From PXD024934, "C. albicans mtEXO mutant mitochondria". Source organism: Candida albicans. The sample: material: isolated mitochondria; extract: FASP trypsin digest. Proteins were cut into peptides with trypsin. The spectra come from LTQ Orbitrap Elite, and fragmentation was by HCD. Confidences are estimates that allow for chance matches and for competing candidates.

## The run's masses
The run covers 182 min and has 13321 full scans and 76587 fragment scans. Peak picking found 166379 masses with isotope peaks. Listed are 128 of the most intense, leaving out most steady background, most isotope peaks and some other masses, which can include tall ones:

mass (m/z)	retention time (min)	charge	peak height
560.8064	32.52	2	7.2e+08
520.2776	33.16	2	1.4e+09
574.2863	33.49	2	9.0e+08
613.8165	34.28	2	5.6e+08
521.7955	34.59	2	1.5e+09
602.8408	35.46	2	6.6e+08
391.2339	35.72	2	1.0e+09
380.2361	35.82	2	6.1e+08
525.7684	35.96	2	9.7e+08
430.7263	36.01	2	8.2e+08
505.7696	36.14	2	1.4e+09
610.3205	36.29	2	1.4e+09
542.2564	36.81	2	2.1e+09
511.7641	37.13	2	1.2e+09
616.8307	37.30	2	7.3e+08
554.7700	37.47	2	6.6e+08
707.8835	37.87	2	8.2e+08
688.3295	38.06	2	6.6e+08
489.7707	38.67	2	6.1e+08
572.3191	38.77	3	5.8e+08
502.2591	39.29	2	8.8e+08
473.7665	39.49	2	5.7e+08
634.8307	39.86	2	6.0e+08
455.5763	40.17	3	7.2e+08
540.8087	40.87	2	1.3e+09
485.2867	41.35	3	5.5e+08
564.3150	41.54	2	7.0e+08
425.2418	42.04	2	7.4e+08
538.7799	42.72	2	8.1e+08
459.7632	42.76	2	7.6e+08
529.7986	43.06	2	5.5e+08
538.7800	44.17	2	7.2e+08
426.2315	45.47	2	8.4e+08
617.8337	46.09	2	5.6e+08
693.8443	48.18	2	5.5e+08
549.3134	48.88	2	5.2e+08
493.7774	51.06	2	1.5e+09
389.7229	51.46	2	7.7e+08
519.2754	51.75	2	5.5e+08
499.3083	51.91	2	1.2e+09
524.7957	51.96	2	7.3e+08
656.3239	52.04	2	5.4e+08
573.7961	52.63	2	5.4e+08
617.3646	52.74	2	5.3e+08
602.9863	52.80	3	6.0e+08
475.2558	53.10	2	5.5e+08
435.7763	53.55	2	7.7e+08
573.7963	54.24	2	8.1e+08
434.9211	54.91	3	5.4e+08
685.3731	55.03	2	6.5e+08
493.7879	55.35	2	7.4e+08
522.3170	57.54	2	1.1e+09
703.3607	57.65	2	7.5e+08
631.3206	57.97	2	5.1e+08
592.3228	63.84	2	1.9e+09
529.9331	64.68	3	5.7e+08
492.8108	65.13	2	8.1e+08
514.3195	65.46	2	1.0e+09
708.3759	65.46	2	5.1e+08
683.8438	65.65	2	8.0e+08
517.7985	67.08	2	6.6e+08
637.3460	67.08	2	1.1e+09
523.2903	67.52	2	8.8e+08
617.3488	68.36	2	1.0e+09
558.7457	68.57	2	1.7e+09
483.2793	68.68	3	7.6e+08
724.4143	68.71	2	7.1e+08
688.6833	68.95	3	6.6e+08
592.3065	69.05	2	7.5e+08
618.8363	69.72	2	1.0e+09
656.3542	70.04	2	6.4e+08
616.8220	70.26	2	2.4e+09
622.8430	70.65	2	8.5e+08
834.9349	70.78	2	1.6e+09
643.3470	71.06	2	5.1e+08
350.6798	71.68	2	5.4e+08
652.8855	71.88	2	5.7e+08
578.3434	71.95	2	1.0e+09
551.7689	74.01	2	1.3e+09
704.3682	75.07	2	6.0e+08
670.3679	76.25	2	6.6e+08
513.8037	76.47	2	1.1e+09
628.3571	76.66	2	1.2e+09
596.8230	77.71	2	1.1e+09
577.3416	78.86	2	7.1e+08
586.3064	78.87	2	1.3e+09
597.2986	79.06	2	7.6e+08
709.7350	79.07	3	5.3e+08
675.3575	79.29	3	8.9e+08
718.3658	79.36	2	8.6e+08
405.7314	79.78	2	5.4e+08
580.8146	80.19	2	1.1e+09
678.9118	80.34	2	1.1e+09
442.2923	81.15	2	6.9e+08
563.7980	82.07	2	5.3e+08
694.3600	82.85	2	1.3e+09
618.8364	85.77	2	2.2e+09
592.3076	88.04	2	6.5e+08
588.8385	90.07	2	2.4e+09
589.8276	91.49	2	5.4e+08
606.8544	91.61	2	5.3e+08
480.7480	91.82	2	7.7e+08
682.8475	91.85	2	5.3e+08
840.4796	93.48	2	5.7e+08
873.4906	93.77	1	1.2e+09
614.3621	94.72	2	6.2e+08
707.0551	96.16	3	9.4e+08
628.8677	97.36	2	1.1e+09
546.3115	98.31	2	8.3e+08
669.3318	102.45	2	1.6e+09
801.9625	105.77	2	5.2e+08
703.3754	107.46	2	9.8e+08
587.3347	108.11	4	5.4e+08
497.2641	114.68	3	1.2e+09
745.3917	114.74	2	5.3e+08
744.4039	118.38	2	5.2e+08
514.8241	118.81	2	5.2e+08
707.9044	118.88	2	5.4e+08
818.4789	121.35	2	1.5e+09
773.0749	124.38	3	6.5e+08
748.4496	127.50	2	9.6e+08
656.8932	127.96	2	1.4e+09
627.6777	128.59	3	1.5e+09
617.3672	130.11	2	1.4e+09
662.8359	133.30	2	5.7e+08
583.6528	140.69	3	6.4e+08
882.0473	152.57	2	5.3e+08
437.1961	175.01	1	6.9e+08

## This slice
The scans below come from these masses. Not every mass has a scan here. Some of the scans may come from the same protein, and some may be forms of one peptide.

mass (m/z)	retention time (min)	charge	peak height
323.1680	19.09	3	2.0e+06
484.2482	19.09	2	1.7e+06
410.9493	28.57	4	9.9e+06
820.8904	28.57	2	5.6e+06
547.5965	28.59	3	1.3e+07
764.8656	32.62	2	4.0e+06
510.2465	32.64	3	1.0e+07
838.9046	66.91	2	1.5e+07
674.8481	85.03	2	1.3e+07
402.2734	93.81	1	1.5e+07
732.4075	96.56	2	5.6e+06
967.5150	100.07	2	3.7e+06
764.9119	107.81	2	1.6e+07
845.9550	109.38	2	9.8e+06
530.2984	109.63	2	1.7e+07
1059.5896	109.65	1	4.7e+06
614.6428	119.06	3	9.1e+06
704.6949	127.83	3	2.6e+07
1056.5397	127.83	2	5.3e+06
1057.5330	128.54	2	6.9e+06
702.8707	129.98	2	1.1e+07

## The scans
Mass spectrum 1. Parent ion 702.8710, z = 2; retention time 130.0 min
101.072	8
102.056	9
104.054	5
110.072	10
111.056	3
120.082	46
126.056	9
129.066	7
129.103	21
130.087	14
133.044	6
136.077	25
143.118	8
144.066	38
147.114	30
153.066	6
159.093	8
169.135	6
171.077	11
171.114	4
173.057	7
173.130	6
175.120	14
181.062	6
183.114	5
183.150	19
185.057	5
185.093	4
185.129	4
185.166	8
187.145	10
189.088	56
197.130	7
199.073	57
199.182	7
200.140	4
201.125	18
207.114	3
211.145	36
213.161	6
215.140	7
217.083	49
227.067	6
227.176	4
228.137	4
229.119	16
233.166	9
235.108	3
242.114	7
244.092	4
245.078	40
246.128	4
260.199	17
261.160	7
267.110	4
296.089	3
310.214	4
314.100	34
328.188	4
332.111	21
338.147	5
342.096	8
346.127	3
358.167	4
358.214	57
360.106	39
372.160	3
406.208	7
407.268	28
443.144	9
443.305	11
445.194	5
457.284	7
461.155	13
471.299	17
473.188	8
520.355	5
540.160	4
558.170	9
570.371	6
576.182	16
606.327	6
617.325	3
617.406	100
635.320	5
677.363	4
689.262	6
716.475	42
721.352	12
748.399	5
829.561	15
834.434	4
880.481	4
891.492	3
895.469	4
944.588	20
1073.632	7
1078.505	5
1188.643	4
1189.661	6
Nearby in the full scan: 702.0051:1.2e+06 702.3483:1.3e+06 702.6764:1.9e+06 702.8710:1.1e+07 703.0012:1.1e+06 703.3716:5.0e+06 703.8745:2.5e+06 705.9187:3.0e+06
Identified fragments: y1 +K at 147.114, y2 +I at 260.199, y3 +F at 407.268, y4 +L at 520.355, y5 +P at 617.406, y6 +V at 716.475, y7 +I at 829.561, y8 +D at 944.588, y9 +E at 1073.632, b2 +DT at 217.083, b3 +D at 332.111, b4 +E at 461.155, b5 +D at 576.182, b6 +I at 689.262, y1-H2O at 129.103, y1-NH3 at 130.087, b2-H2O at 199.073, b3-H2O at 314.100, b4-H2O at 443.144, b5-H2O at 558.170, a2 at 189.088, internal VP-CO at 169.135, internal PL-CO at 183.150, internal IV-CO at 185.166, internal VP at 197.130, internal DI-CO at 201.125, internal PL at 211.145, internal IV at 213.161, internal DE-H2O at 227.067, internal DI at 229.119, internal LF-CO at 233.166, internal DE at 245.078, internal LF at 261.160, internal IVP at 310.214, internal DIV at 328.188, internal DED-H2O at 342.096, internal TDE at 346.127, internal PLF at 358.214, internal DED at 360.106, internal VPLF at 457.284, internal PLFI at 471.299, internal DEDI at 473.188, imm. E at 102.056, imm. F at 120.082
Interpretation: DTDEDIVPLFIK
Estimated probability: 99%

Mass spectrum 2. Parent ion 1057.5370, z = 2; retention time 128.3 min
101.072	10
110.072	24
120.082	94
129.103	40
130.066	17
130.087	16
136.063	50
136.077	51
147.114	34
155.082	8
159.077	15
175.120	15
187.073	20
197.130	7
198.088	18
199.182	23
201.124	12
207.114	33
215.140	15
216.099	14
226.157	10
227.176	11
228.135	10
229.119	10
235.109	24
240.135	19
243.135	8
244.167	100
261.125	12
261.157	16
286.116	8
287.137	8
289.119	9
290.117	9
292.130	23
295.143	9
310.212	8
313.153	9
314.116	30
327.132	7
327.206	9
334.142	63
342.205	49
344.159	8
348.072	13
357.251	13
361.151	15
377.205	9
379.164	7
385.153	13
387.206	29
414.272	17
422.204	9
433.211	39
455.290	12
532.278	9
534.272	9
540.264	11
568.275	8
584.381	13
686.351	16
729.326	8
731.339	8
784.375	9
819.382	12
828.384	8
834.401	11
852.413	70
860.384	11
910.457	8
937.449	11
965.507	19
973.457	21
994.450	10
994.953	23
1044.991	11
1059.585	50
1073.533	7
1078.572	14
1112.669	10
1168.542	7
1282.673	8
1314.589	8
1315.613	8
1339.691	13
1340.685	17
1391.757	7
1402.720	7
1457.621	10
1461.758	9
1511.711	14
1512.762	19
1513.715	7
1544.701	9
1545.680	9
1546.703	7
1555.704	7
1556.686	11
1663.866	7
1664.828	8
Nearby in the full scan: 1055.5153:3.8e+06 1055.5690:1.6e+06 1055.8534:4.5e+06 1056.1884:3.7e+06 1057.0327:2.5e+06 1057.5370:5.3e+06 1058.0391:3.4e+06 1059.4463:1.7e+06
Identified fragments: y1 +K at 147.114, y2 +P at 244.167, y3 +I at 357.251, y5 +NL at 584.381, y10 at 1112.669, y15 at 1663.866, b2 +AY at 235.109, b3 +G at 292.130, b4 +S at 379.164, y1-H2O at 129.103, y1-NH3 at 130.087, y2-H2O at 226.157, b4-H2O at 361.151, a2 at 207.114, imm. Q at 101.072, imm. Y at 136.077
Interpretation: AYGSASDADYQSTLVNLIPK picked at isotope +1
Estimated probability: 90%

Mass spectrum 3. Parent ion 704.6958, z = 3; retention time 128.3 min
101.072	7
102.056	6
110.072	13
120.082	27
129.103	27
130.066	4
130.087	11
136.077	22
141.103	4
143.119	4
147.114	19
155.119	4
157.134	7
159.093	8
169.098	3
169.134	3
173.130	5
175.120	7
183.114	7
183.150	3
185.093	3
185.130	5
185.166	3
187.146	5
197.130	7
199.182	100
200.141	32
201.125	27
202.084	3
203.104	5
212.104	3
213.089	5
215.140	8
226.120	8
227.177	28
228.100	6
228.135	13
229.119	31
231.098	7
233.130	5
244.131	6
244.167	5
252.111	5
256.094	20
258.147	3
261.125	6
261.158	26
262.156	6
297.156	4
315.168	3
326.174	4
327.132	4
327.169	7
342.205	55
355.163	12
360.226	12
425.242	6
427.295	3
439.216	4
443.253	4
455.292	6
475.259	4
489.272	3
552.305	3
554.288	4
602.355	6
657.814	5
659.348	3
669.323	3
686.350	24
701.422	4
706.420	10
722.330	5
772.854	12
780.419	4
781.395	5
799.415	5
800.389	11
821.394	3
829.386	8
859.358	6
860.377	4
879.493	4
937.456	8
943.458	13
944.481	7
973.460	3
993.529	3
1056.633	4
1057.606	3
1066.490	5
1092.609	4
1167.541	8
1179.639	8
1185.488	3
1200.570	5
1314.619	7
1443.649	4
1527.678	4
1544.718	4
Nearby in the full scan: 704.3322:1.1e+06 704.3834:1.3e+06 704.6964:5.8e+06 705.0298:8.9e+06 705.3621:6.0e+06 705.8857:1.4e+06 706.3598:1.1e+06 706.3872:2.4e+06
Identified fragments: y1 +K at 147.114, y2 +N at 261.158, y3 +V at 360.226, y4 +D at 475.259, y6 +PN at 686.350, y7 +N at 800.389, y8 +H at 937.456, y9 +E at 1066.490, y10 +T at 1167.541, y11 +F at 1314.619, y11^2 at 657.814, y12 +E at 1443.649, y12^2 at 722.330, y13 +T at 1544.718, y13^2 at 772.854, y14^2 +L at 829.386, y16^2 +DL at 943.458, b2 +LI at 227.177, b3 +D at 342.205, b4 +L at 455.292, y1-H2O at 129.103, y1-NH3 at 130.087, y2-NH3 at 244.131, y4-H2O^2 at 229.119, y6-NH3 at 669.323, y13-NH3 at 1527.678, a2 at 199.182, a4 at 427.295, internal LT-CO at 187.146, internal LT-H2O at 197.130, internal TE-CO at 203.104, internal NP at 212.104, internal TE-H2O at 213.089, internal LT at 215.140, internal TE at 231.098, internal HN at 252.111, internal PND at 327.132, internal DLLT at 443.253, imm. E at 102.056, imm. H at 110.072, imm. F at 120.082
Interpretation: LIDLLTEFTEHNPNDVNK
Estimated probability: 99%

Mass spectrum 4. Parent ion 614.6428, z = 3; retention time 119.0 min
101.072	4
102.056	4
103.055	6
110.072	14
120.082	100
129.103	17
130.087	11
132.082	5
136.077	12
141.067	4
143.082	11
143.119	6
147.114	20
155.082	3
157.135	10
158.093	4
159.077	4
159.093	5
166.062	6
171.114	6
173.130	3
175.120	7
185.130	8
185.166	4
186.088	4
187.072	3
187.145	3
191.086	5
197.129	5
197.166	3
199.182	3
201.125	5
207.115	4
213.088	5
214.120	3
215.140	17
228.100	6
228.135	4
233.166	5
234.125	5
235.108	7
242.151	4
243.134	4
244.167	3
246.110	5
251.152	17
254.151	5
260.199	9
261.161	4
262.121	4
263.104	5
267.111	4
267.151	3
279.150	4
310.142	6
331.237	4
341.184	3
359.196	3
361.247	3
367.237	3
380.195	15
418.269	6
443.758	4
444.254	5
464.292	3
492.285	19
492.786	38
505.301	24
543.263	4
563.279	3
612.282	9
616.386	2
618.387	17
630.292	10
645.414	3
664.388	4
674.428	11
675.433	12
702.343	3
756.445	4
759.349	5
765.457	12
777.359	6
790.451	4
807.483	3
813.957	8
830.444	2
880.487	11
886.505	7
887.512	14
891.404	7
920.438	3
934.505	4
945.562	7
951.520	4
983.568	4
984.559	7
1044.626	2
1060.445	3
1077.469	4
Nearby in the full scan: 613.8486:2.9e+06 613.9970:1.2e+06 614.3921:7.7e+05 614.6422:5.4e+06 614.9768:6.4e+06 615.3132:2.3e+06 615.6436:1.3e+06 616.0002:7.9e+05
Identified fragments: y1 +K at 147.114, y2 +L at 260.199, y3 +A at 331.237, y4 +S at 418.269, y5 +S at 505.301, y6 +L at 618.387, y7 +F at 765.457, y8 +D at 880.487, y9 +A at 951.520, b2 +IH at 251.152, b3 +E at 380.195, b4 +Y at 543.263, b5 +S at 630.292, b6 +F at 777.359, b7 +N at 891.404, b9 +AD at 1077.469, y1-H2O at 129.103, y1-NH3 at 130.087, y4-NH3^2 at 201.125, b5-H2O at 612.282, b6-H2O at 759.349, b9-NH3 at 1060.445, internal SA-H2O at 141.067, internal AL-CO at 157.135, internal NA-CO at 158.093, internal SA at 159.077, internal AL at 185.130, internal NA at 186.088, internal AD at 187.072, internal SF-CO at 207.115, internal SSA-H2O at 228.100, internal FL-CO at 233.166, internal FN-CO at 234.125, internal SF at 235.108, internal SSA at 246.110, internal FL at 261.161, internal FN at 262.121, internal DF at 263.104, internal HE at 267.111, internal LSSA at 359.196, imm. E at 102.056, imm. H at 110.072, imm. F at 120.082, imm. Y at 136.077
Interpretation: IHEYSFNADFLSSALK
Estimated probability: 99%
Further peaks fit a co-eluting peptide: ELPPDPLFGLK/2 at m/z 613.35, with b2 at 243.134, y4 at 464.292, y6 at 674.428, y8 at 886.505, y9 at 983.568

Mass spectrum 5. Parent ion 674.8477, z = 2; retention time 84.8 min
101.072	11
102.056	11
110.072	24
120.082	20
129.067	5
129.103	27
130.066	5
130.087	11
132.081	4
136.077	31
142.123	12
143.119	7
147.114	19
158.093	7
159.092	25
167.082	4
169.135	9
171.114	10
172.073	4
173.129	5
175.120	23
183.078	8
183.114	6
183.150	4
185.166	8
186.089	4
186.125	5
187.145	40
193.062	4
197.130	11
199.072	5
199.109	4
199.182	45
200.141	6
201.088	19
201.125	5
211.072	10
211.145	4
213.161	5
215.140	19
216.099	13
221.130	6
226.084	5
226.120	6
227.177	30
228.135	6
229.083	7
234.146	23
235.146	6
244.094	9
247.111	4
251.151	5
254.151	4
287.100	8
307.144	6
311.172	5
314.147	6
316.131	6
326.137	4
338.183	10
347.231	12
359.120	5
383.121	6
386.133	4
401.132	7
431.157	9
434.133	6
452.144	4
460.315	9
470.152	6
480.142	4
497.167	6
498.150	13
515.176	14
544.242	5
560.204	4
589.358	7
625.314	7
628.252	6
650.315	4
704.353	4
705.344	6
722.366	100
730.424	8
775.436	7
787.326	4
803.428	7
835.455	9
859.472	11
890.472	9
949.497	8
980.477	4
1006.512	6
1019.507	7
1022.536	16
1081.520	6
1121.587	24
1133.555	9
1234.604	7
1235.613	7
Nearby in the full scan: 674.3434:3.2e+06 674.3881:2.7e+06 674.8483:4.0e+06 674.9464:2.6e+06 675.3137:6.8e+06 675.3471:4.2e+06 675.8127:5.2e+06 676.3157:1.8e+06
Identified fragments: y1 +K at 147.114, y2 +S at 234.146, y3 +I at 347.231, y4 +I at 460.315, y5 +E at 589.358, y6 +W at 775.436, y7 +D at 890.472, y8 +E at 1019.507, y9 +N at 1133.555, y10 +T at 1234.604, b2 +IT at 215.140, y1-H2O at 129.103, y1-NH3 at 130.087, b2-H2O at 197.130, b3-H2O at 311.172, a2 at 187.145, internal NED at 359.120, internal EDW at 431.157, internal DWEI at 544.242, internal EDWE at 560.204, imm. E at 102.056, imm. W at 159.092, y10 iso1 at 1235.613
Interpretation: ITNEDWEIISK picked at isotope +1
Estimated probability: 99%

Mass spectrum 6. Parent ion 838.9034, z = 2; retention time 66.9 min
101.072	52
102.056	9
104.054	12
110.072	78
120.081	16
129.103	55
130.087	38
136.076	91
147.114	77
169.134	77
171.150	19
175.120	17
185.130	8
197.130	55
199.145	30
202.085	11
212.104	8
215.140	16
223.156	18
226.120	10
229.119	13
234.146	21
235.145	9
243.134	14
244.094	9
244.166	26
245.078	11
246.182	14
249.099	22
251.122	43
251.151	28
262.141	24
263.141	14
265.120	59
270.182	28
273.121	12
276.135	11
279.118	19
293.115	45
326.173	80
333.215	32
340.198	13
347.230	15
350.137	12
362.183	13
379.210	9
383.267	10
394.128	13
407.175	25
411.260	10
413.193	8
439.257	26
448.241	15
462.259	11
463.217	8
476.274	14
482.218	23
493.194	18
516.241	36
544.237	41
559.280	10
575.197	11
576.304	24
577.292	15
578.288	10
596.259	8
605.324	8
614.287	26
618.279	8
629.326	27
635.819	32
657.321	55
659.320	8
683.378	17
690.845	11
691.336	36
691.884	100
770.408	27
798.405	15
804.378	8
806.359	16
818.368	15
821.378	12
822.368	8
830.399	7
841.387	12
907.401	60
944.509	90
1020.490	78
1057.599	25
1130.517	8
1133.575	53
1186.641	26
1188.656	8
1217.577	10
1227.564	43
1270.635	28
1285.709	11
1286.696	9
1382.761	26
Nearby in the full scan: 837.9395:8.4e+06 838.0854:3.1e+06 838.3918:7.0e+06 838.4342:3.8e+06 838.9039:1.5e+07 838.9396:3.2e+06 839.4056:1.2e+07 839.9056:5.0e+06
Identified fragments: y1 +K at 147.114, y2 +V at 246.182, y3 +S at 333.215, y4 +D at 448.241, y5 +Q at 576.304, y6 +D at 691.336, y7 +D at 806.359, y8 +T at 907.401, y9 +I at 1020.490, y10 +L at 1133.575, y11 +H at 1270.635, y11^2 at 635.819, b2 +MF at 279.118, b3 +Q at 407.175, b4 +H at 544.237, b5 +L at 657.321, b6 +I at 770.408, y1-H2O at 129.103, y1-NH3 at 130.087, y5-NH3 at 559.280, y12-H2O^2 at 690.845, a2 at 251.122, a4 at 516.241, a5 at 629.326, precursor-NH3^2 at 830.399, internal QHL at 379.210, internal FQH at 413.193, imm. Q at 101.072, imm. M at 104.054, imm. H at 110.072, imm. F at 120.081
Interpretation: MFQHLITDDQDSVK
Estimated probability: 99%

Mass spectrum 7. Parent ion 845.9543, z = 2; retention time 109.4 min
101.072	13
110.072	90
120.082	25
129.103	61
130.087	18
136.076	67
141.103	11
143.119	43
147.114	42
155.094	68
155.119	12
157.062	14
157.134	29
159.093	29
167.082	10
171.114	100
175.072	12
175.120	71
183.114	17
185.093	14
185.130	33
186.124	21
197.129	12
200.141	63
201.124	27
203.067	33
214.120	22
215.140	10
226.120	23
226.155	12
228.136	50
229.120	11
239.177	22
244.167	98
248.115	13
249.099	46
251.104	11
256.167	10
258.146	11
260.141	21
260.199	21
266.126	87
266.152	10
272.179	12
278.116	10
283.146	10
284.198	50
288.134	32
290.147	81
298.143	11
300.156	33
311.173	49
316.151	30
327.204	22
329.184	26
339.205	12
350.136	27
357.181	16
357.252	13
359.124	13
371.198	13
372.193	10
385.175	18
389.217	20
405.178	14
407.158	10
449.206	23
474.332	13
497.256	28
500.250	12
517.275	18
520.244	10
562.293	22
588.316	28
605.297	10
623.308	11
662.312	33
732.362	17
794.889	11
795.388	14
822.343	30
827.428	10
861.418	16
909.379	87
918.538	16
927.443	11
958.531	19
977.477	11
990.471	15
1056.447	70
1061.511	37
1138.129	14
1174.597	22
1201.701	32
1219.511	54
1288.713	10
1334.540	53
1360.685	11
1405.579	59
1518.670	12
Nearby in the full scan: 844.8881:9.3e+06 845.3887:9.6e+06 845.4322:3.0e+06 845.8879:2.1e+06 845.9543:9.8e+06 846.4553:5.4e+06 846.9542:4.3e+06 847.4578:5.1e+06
Identified fragments: y1 +K at 147.114, y2 +P at 244.167, y3 +I at 357.252, y8 at 918.538, y12 at 1288.713, b2 +SD at 203.067, b3 +L at 316.151, y1-H2O at 129.103, y1-NH3 at 130.087, y2-H2O at 226.155, b3-H2O at 298.143, b4-H2O at 385.175, a2 at 175.072, imm. Y at 136.076
Interpretation: SDLSSPSVGYEVLIPK
Estimated probability: 90%
Further peaks fit a co-eluting peptide: VAIADYFSC(cam)GSLDDR/2 at m/z 844.89, with b2 at 171.114, y1 at 175.120, b3 at 284.198, y2 at 290.147, y3 at 405.178, y5 at 605.297, y6 at 662.312, y7 at 822.343, y8 at 909.379, y9 at 1056.447, y10 at 1219.511, y11 at 1334.540, y12 at 1405.579, y13 at 1518.670

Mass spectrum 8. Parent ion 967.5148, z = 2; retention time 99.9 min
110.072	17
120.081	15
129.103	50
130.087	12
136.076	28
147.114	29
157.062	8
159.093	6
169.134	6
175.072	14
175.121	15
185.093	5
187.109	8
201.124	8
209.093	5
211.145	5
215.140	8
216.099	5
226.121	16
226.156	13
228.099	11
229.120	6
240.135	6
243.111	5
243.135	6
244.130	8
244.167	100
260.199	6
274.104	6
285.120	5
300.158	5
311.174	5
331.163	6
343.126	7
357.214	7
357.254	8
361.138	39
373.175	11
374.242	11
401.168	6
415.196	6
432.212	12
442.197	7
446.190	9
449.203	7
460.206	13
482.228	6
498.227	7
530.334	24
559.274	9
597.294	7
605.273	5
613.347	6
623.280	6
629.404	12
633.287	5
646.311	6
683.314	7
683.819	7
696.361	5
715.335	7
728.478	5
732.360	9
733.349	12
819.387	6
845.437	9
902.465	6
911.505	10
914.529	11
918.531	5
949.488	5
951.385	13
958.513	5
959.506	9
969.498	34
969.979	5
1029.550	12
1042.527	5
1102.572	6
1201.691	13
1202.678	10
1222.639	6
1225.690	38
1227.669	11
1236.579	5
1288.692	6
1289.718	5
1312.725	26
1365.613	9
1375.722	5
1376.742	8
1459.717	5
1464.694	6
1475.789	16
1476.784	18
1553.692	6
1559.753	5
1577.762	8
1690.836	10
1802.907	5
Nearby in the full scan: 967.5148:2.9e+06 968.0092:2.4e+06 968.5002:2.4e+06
Compared with scan 7, this peptide measures about 243.12 Da heavier. Recurring here: scan 7's y1, y2, y3 and y8. Shifted by that mass: scan 7's b2 to 446.190 (b4 here), b3 to 559.274 (b5 here).
Identified fragments: y1 +K at 147.114, y2 +P at 244.167, y3 +I at 357.254, y8 at 918.531, y11 +PSV at 1201.691, b2 +DK at 244.130, b3 +S at 331.163, b4 +D at 446.190, b5 +L at 559.274, b6 +S at 646.311, b7 +S at 733.349, b12 at 1236.579, b13 +E at 1365.613, b13^2 at 683.314, b14 +V at 1464.694, b15 +L at 1577.762, b16 +I at 1690.836, y1-H2O at 129.103, y1-NH3 at 130.087, y2-H2O at 226.156, b2-H2O at 226.121, b7-H2O at 715.335, b15-H2O at 1559.753, precursor-H2O^2 at 958.513, internal VGYE at 449.203, internal PSVGYE at 633.287, imm. Y at 136.076, b13^2 iso1 at 683.819
Interpretation: DKSDLSSPSVGYEVLIPK
Estimated probability: 99%

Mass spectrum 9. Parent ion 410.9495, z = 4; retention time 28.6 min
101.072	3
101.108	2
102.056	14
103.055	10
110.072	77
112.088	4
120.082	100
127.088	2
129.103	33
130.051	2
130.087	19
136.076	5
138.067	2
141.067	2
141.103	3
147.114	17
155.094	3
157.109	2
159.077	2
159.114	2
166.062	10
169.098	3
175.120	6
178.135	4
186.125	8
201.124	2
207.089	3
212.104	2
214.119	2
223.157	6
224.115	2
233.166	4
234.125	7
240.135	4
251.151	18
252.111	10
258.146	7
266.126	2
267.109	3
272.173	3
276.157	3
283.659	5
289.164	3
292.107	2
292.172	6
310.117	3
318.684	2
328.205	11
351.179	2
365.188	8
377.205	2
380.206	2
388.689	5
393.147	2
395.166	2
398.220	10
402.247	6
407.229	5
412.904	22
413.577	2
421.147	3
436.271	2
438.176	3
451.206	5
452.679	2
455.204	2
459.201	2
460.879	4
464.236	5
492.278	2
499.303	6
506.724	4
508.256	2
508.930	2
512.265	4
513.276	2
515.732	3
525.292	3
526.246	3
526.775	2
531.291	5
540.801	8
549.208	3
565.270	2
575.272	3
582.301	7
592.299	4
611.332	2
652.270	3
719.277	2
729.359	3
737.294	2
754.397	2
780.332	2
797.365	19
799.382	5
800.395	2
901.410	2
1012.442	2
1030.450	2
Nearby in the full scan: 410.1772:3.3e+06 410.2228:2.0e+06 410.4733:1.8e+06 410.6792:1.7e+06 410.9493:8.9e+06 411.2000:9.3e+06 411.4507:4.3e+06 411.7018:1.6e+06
Identified fragments: y1 +K at 147.114, y2 +E at 276.157, y3 +T at 377.205, y4 +S at 464.236, y5 +Q at 592.299, y6 +H at 729.359, y6^2 at 365.188, y8 +GD at 901.410, y8^2 at 451.206, y9 +E at 1030.450, y9^2 at 515.732, y10^2 +V at 565.270, y12^3 +HN at 460.879, b3 +FLH at 398.220, b4 +N at 512.265, b5 +V at 611.332, y1-H2O at 129.103, y1-NH3 at 130.087, y2-H2O at 258.146, y5-NH3 at 575.272, y9-H2O at 1012.442, y9-H2O^2 at 506.724, b3-H2O at 380.206, a2 at 233.166, internal NV-CO at 186.125, internal NV at 214.119, internal LH-CO at 223.157, internal HN-CO at 224.115, internal LH at 251.151, internal HN at 252.111, internal HQ at 266.126, internal GDH at 310.117, internal HNV at 351.179, internal GDHQ at 438.176, imm. Q at 101.072, imm. K at 101.108, imm. E at 102.056, imm. H at 110.072, imm. F at 120.082
Interpretation: FLHNVEGDHQSTEK
Estimated probability: 99%

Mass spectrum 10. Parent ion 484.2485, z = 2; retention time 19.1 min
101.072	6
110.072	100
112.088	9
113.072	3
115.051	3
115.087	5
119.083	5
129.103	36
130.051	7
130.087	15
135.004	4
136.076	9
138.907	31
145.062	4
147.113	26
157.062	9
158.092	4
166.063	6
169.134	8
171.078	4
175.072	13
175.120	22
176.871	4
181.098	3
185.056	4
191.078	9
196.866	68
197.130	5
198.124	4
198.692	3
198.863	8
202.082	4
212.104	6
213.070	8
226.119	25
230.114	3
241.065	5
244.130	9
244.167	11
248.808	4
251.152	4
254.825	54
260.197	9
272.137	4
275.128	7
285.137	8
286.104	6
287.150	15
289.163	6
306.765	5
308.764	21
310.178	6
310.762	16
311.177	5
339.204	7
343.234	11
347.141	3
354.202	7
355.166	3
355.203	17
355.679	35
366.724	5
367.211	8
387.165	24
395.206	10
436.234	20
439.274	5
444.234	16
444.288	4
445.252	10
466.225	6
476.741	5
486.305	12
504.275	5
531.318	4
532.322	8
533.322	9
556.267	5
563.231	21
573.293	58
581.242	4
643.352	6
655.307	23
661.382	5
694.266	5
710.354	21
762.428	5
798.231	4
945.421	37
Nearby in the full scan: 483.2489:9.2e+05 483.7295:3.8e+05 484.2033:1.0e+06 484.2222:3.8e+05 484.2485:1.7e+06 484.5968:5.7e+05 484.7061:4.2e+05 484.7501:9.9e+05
Identified fragments: y1 +R at 175.120, y2 +N at 289.163, y3 +F at 436.234, y4 +H at 573.293, y4^2 at 287.150, y5 +H at 710.354, y5^2 at 355.679, b2 +SG at 145.062, b4 +IH at 395.206, y1-NH3 at 158.092, y2-NH3 at 272.137, y4-NH3 at 556.267, a4 at 367.211, imm. H at 110.072, imm. R-NH3 at 112.088
Interpretation: SGIHHFNR
Estimated probability: 99%

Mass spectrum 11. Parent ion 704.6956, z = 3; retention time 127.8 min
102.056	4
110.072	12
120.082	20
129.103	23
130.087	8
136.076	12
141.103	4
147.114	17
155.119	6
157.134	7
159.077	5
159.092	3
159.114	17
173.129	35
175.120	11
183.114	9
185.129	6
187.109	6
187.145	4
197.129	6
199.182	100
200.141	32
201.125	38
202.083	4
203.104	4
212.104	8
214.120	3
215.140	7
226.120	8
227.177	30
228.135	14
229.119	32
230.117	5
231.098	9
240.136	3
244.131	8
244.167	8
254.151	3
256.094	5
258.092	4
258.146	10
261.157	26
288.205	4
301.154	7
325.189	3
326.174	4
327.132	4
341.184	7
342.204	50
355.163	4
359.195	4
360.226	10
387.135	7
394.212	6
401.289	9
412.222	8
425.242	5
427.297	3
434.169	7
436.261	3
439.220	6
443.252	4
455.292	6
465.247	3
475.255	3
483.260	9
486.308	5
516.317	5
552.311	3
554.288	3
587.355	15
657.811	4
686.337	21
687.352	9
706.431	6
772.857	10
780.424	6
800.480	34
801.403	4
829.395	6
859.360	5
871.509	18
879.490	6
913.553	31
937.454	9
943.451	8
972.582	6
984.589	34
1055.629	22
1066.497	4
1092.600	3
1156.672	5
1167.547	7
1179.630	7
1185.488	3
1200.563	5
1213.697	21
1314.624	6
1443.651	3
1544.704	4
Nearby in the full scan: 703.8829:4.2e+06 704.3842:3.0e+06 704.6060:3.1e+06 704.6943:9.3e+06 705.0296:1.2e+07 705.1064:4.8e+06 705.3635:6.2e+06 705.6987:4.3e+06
Same precursor as scan 3. Shared peaks include scan 3's y10, y11, y11^2, y12, y13, y13^2, y14^2 and y16^2.
Identified fragments: y1 +K at 147.114, y2 +N at 261.157, y3 +V at 360.226, y4 +D at 475.255, y8 at 937.454, y9 +E at 1066.497, y10 +T at 1167.547, y11 +F at 1314.624, y11^2 at 657.811, y12 +E at 1443.651, y13 +T at 1544.704, y13^2 at 772.857, y14^2 +L at 829.395, y16^2 +DL at 943.451, b2 +LI at 227.177, b3 +D at 342.204, b4 +L at 455.292, y1-H2O at 129.103, y1-NH3 at 130.087, y2-NH3 at 244.131, a2 at 199.182, a4 at 427.297, internal PND at 327.132, internal DLLT at 443.252, imm. E at 102.056, imm. H at 110.072, imm. F at 120.082
Interpretation: LIDLLTEFTEHNPNDVNK
Estimated probability: 99%

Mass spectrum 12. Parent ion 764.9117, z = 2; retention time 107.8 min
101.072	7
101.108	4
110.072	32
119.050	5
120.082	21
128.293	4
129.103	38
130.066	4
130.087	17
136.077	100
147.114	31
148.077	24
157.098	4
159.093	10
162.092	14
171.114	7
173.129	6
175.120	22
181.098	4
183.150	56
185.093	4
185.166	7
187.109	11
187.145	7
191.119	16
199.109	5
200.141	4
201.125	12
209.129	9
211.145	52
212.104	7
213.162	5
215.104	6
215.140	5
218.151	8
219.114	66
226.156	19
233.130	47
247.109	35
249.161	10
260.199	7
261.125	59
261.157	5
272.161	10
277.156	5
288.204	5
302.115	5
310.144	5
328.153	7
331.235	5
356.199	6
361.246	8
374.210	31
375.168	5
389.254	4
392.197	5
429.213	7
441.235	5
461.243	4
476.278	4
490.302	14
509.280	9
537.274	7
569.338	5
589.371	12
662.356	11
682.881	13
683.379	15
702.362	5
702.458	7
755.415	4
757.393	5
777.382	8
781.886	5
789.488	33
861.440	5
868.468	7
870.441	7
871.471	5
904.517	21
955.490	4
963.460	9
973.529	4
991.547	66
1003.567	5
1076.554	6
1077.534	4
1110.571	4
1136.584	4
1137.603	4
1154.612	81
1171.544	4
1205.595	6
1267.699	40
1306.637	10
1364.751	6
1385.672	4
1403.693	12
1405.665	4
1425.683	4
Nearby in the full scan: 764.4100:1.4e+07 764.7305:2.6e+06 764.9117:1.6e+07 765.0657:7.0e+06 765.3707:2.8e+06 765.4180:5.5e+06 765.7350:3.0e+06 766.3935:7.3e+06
Identified fragments: y1 +R at 175.120, y2 +L at 288.204, y3 +T at 389.254, y4 +T at 490.302, y5 +V at 589.371, y6 +L at 702.458, y7 +S at 789.488, y8 +D at 904.517, y9 +S at 991.547, y10 +Y at 1154.612, y11 +L at 1267.699, y12 +P at 1364.751, y12^2 at 682.881, b2 +YP at 261.125, b3 +L at 374.210, b4 +Y at 537.274, y9-H2O at 973.529, b3-H2O at 356.199, a2 at 233.130, a4 at 509.280, internal SL-CO at 173.129, internal PL-CO at 183.150, internal LV-CO at 185.166, internal TL-CO at 187.145, internal SL at 201.125, internal PL at 211.145, internal LV at 213.162, internal TL at 215.140, internal LY-CO at 249.161, internal LY at 277.156, internal PLYS at 461.243, imm. Y at 136.077, y12^2 iso1 at 683.379
Interpretation: YPLYSDSLVTTLR picked at isotope +1
Estimated probability: 99%

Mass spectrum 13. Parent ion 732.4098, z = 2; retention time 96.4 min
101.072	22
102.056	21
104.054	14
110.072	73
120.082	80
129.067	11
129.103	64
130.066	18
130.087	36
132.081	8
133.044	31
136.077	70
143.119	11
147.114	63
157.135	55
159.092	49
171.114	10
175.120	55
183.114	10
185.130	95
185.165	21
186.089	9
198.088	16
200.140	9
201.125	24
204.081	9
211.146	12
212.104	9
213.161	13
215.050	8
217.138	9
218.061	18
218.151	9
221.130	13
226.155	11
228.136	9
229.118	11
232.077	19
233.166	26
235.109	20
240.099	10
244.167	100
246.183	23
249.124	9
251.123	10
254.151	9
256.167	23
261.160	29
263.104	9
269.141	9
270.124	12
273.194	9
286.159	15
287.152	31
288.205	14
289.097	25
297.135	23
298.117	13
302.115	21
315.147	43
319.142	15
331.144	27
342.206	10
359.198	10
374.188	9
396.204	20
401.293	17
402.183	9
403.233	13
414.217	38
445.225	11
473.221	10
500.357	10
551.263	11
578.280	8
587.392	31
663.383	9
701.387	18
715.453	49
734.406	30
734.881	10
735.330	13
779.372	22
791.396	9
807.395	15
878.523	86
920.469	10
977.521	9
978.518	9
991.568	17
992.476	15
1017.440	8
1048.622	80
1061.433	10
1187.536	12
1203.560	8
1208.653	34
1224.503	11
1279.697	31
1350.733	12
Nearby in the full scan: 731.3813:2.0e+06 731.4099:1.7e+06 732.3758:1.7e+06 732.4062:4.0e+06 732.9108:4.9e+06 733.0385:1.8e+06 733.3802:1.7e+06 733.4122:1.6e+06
Identified fragments: y1 +R at 175.120, y2 +I at 288.205, y3 +I at 401.293, y4 +V at 500.357, y5 +S at 587.392, y6 +Q at 715.453, y7 +Y at 878.523, y9 +GL at 1048.622, y10 +C(cam) at 1208.653, y11 +A at 1279.697, y12 +A at 1350.733, b2 +IA at 185.130, b3 +A at 256.167, b5 +C(cam)G at 473.221, a2 at 157.135, a5 at 445.225, internal AC(cam)G at 289.097, internal C(cam)GL at 331.144, internal AC(cam)GL at 402.183, imm. Q at 101.072, imm. C(cam) at 133.044, imm. Y at 136.077
Interpretation: IAAC(cam)GLYQSVIIR
Estimated probability: 99%

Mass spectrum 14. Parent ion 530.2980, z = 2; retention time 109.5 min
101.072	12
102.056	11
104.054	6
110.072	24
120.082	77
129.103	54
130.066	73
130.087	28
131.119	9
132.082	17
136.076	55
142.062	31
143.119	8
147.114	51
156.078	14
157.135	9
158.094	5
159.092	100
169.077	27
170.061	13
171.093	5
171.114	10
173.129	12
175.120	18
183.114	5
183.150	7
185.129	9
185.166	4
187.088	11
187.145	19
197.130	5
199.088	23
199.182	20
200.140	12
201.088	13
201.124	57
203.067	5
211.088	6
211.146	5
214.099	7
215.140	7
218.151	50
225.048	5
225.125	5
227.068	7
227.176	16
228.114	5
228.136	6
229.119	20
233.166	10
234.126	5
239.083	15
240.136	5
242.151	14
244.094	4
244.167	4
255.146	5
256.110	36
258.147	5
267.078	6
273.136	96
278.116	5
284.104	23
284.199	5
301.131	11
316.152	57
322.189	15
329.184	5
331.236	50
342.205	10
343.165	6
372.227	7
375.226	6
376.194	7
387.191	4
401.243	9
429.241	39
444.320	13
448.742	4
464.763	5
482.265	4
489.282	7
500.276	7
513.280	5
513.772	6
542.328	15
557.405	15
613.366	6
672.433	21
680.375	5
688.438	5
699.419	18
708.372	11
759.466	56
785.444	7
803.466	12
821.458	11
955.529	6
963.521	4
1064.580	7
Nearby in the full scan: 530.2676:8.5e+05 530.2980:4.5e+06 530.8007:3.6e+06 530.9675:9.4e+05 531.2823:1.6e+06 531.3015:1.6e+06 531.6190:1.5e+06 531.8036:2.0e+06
Identified fragments: y1 +K at 147.114, y2 +A at 218.151, y3 +L at 331.236, y4 +I at 444.320, y5 +L at 557.405, y6 +D at 672.433, y7 +S at 759.466, b2 +NW at 301.131, y1-H2O at 129.103, y1-NH3 at 130.087, y2-H2O at 200.140, y2-NH3 at 201.124, y8-NH3^2 at 464.763, b2-NH3 at 284.104, a2 at 273.136, internal SDL at 316.152, internal DLI at 342.205, imm. W at 159.092
Interpretation: NWSDLILAK
Estimated probability: 99%

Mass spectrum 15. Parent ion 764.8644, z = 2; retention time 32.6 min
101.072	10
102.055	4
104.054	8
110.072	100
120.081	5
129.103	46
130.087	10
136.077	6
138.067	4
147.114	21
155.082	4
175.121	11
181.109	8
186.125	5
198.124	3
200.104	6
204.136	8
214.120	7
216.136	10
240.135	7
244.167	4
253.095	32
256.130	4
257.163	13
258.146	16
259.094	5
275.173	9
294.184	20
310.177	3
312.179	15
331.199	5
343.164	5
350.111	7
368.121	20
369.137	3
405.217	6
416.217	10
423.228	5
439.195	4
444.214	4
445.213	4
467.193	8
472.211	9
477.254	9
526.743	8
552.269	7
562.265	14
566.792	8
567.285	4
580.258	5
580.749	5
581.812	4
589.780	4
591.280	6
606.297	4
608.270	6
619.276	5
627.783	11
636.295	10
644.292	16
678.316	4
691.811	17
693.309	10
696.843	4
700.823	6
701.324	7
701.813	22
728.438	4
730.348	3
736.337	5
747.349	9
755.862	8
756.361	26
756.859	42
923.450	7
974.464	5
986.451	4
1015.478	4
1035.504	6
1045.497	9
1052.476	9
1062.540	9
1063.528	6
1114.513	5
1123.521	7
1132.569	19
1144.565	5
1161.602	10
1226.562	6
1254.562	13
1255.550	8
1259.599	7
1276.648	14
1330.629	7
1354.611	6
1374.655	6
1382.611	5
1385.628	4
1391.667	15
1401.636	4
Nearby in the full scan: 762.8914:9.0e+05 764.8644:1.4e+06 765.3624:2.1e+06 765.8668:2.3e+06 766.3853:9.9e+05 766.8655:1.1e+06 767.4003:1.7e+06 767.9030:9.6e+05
Identified fragments: y1 +K at 147.114, y2 +Q at 275.173, y4 +AM at 477.254, y5 +E at 606.297, y9 at 1062.540, y10 +V at 1161.602, y11 +D at 1276.648, y12 +D at 1391.667, b2 +HD at 253.095, b3 +D at 368.121, b4 +V at 467.193, b8 at 923.450, b9 +E at 1052.476, b9^2 at 526.743, b10 +A at 1123.521, b10^2 at 562.265, b11 +M at 1254.562, b11^2 at 627.783, b12 +Q at 1382.611, b12^2 at 691.811, y1-H2O at 129.103, y1-NH3 at 130.087, y2-H2O at 257.163, y2-NH3 at 258.146, y11-NH3 at 1259.599, y12-NH3 at 1374.655, b3-H2O at 350.111, b11-NH3^2 at 619.276, a4 at 439.195, a11 at 1226.562, precursor-H2O^2 at 755.862, precursor-NH3^2 at 756.361, imm. Q at 101.072, imm. E at 102.055, imm. M at 104.054, imm. H at 110.072, precursor-NH3^2 iso1 at 756.859
Interpretation: HDDVSNRVEAMQK
Estimated probability: 99%

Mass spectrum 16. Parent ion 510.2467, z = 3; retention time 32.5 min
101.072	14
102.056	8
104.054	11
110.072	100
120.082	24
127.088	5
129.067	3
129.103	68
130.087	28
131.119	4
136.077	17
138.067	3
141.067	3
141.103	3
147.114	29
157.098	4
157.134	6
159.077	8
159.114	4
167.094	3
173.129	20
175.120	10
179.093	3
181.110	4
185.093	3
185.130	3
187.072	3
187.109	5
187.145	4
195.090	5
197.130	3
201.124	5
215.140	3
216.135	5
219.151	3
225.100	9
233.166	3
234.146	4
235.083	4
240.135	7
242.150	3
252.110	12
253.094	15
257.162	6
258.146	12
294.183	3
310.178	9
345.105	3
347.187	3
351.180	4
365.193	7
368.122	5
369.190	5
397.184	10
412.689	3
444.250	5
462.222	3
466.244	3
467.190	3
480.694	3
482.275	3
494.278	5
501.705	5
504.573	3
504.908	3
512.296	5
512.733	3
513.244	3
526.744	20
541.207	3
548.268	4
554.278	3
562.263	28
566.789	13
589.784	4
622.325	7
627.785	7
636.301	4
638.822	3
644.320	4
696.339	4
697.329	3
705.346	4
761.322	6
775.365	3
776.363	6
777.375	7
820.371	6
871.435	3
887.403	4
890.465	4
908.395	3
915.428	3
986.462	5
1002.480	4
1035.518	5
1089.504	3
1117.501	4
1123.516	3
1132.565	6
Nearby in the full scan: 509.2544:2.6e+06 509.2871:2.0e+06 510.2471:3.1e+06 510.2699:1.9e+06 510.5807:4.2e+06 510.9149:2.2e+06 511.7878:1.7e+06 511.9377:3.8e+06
The same neutral mass as scan 15, in a different charge state and at about the same time. Shared peaks include scan 15's b2, b3, b4, b9^2, b10, b10^2, b11^2 and y1.
Identified fragments: y1 +K at 147.114, y11^2 at 638.822, y12^2 +D at 696.339, b2 +HD at 253.094, b3 +D at 368.122, b4 +V at 467.190, b7^2 +SNR at 412.689, b8^2 +V at 462.222, b9^2 +E at 526.744, b10 +A at 1123.516, b10^2 at 562.263, b11^2 +M at 627.785, y1-H2O at 129.103, y1-NH3 at 130.087, y2-H2O at 257.162, y2-NH3 at 258.146, b2-H2O at 235.083, a2 at 225.100, precursor-NH3^3 at 504.573, imm. Q at 101.072, imm. E at 102.056, imm. M at 104.054, imm. H at 110.072, precursor-NH3^3 iso1 at 504.908
Interpretation: HDDVSNRVEAMQK
Estimated probability: 99%

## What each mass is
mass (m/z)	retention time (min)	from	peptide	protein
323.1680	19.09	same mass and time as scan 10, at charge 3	SGIHHFNR	PhoD-like phosphatase domain-containing protein (A0A1D8PP33)
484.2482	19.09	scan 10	SGIHHFNR	PhoD-like phosphatase domain-containing protein (A0A1D8PP33)
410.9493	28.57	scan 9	FLHNVEGDHQSTEK	PhoD-like phosphatase domain-containing protein (A0A1D8PP33)
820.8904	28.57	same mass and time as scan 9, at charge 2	FLHNVEGDHQSTEK	PhoD-like phosphatase domain-containing protein (A0A1D8PP33)
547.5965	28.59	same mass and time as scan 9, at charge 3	FLHNVEGDHQSTEK	PhoD-like phosphatase domain-containing protein (A0A1D8PP33)
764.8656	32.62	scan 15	HDDVSNRVEAMQK	TPD3
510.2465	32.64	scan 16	HDDVSNRVEAMQK	TPD3
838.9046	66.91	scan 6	MFQHLITDDQDSVK	TPD3
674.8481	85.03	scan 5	ITNEDWEIISK picked at isotope +1	TPD3
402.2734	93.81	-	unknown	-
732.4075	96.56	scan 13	IAAC(cam)GLYQSVIIR	TPD3
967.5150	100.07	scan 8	DKSDLSSPSVGYEVLIPK	PhoD-like phosphatase domain-containing protein (A0A1D8PP33)
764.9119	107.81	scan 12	YPLYSDSLVTTLR picked at isotope +1	PhoD-like phosphatase domain-containing protein (A0A1D8PP33)
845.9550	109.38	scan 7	SDLSSPSVGYEVLIPK	PhoD-like phosphatase domain-containing protein (A0A1D8PP33)
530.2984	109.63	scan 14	NWSDLILAK	PhoD-like phosphatase domain-containing protein (A0A1D8PP33)
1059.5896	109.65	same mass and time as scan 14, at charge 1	NWSDLILAK	PhoD-like phosphatase domain-containing protein (A0A1D8PP33)
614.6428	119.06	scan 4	IHEYSFNADFLSSALK	TPD3
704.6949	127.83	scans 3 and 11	LIDLLTEFTEHNPNDVNK	TPD3
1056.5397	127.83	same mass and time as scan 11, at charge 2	LIDLLTEFTEHNPNDVNK	TPD3
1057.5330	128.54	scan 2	AYGSASDADYQSTLVNLIPK picked at isotope +1	CDR4
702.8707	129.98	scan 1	DTDEDIVPLFIK	PhoD-like phosphatase domain-containing protein (A0A1D8PP33)

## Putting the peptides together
- Scans 1, 7, 8, 9, 10, 12 and 14: 7 peptides of PhoD-like phosphatase domain-containing protein (CAALFM_C504950CA, A0A1D8PP33). These scans cover residues 539-552, 593-612, 629-637, 685-697 and 701-718 of its 735 residues.
- Scans 3, 4, 5, 6, 11, 13, 15 and 16: 6 peptides of Protein phosphatase 2A structural subunit (TPD3, Q5ADN1). These scans cover residues 20-32, 144-156, 191-233 and 250-265 of its 643 residues.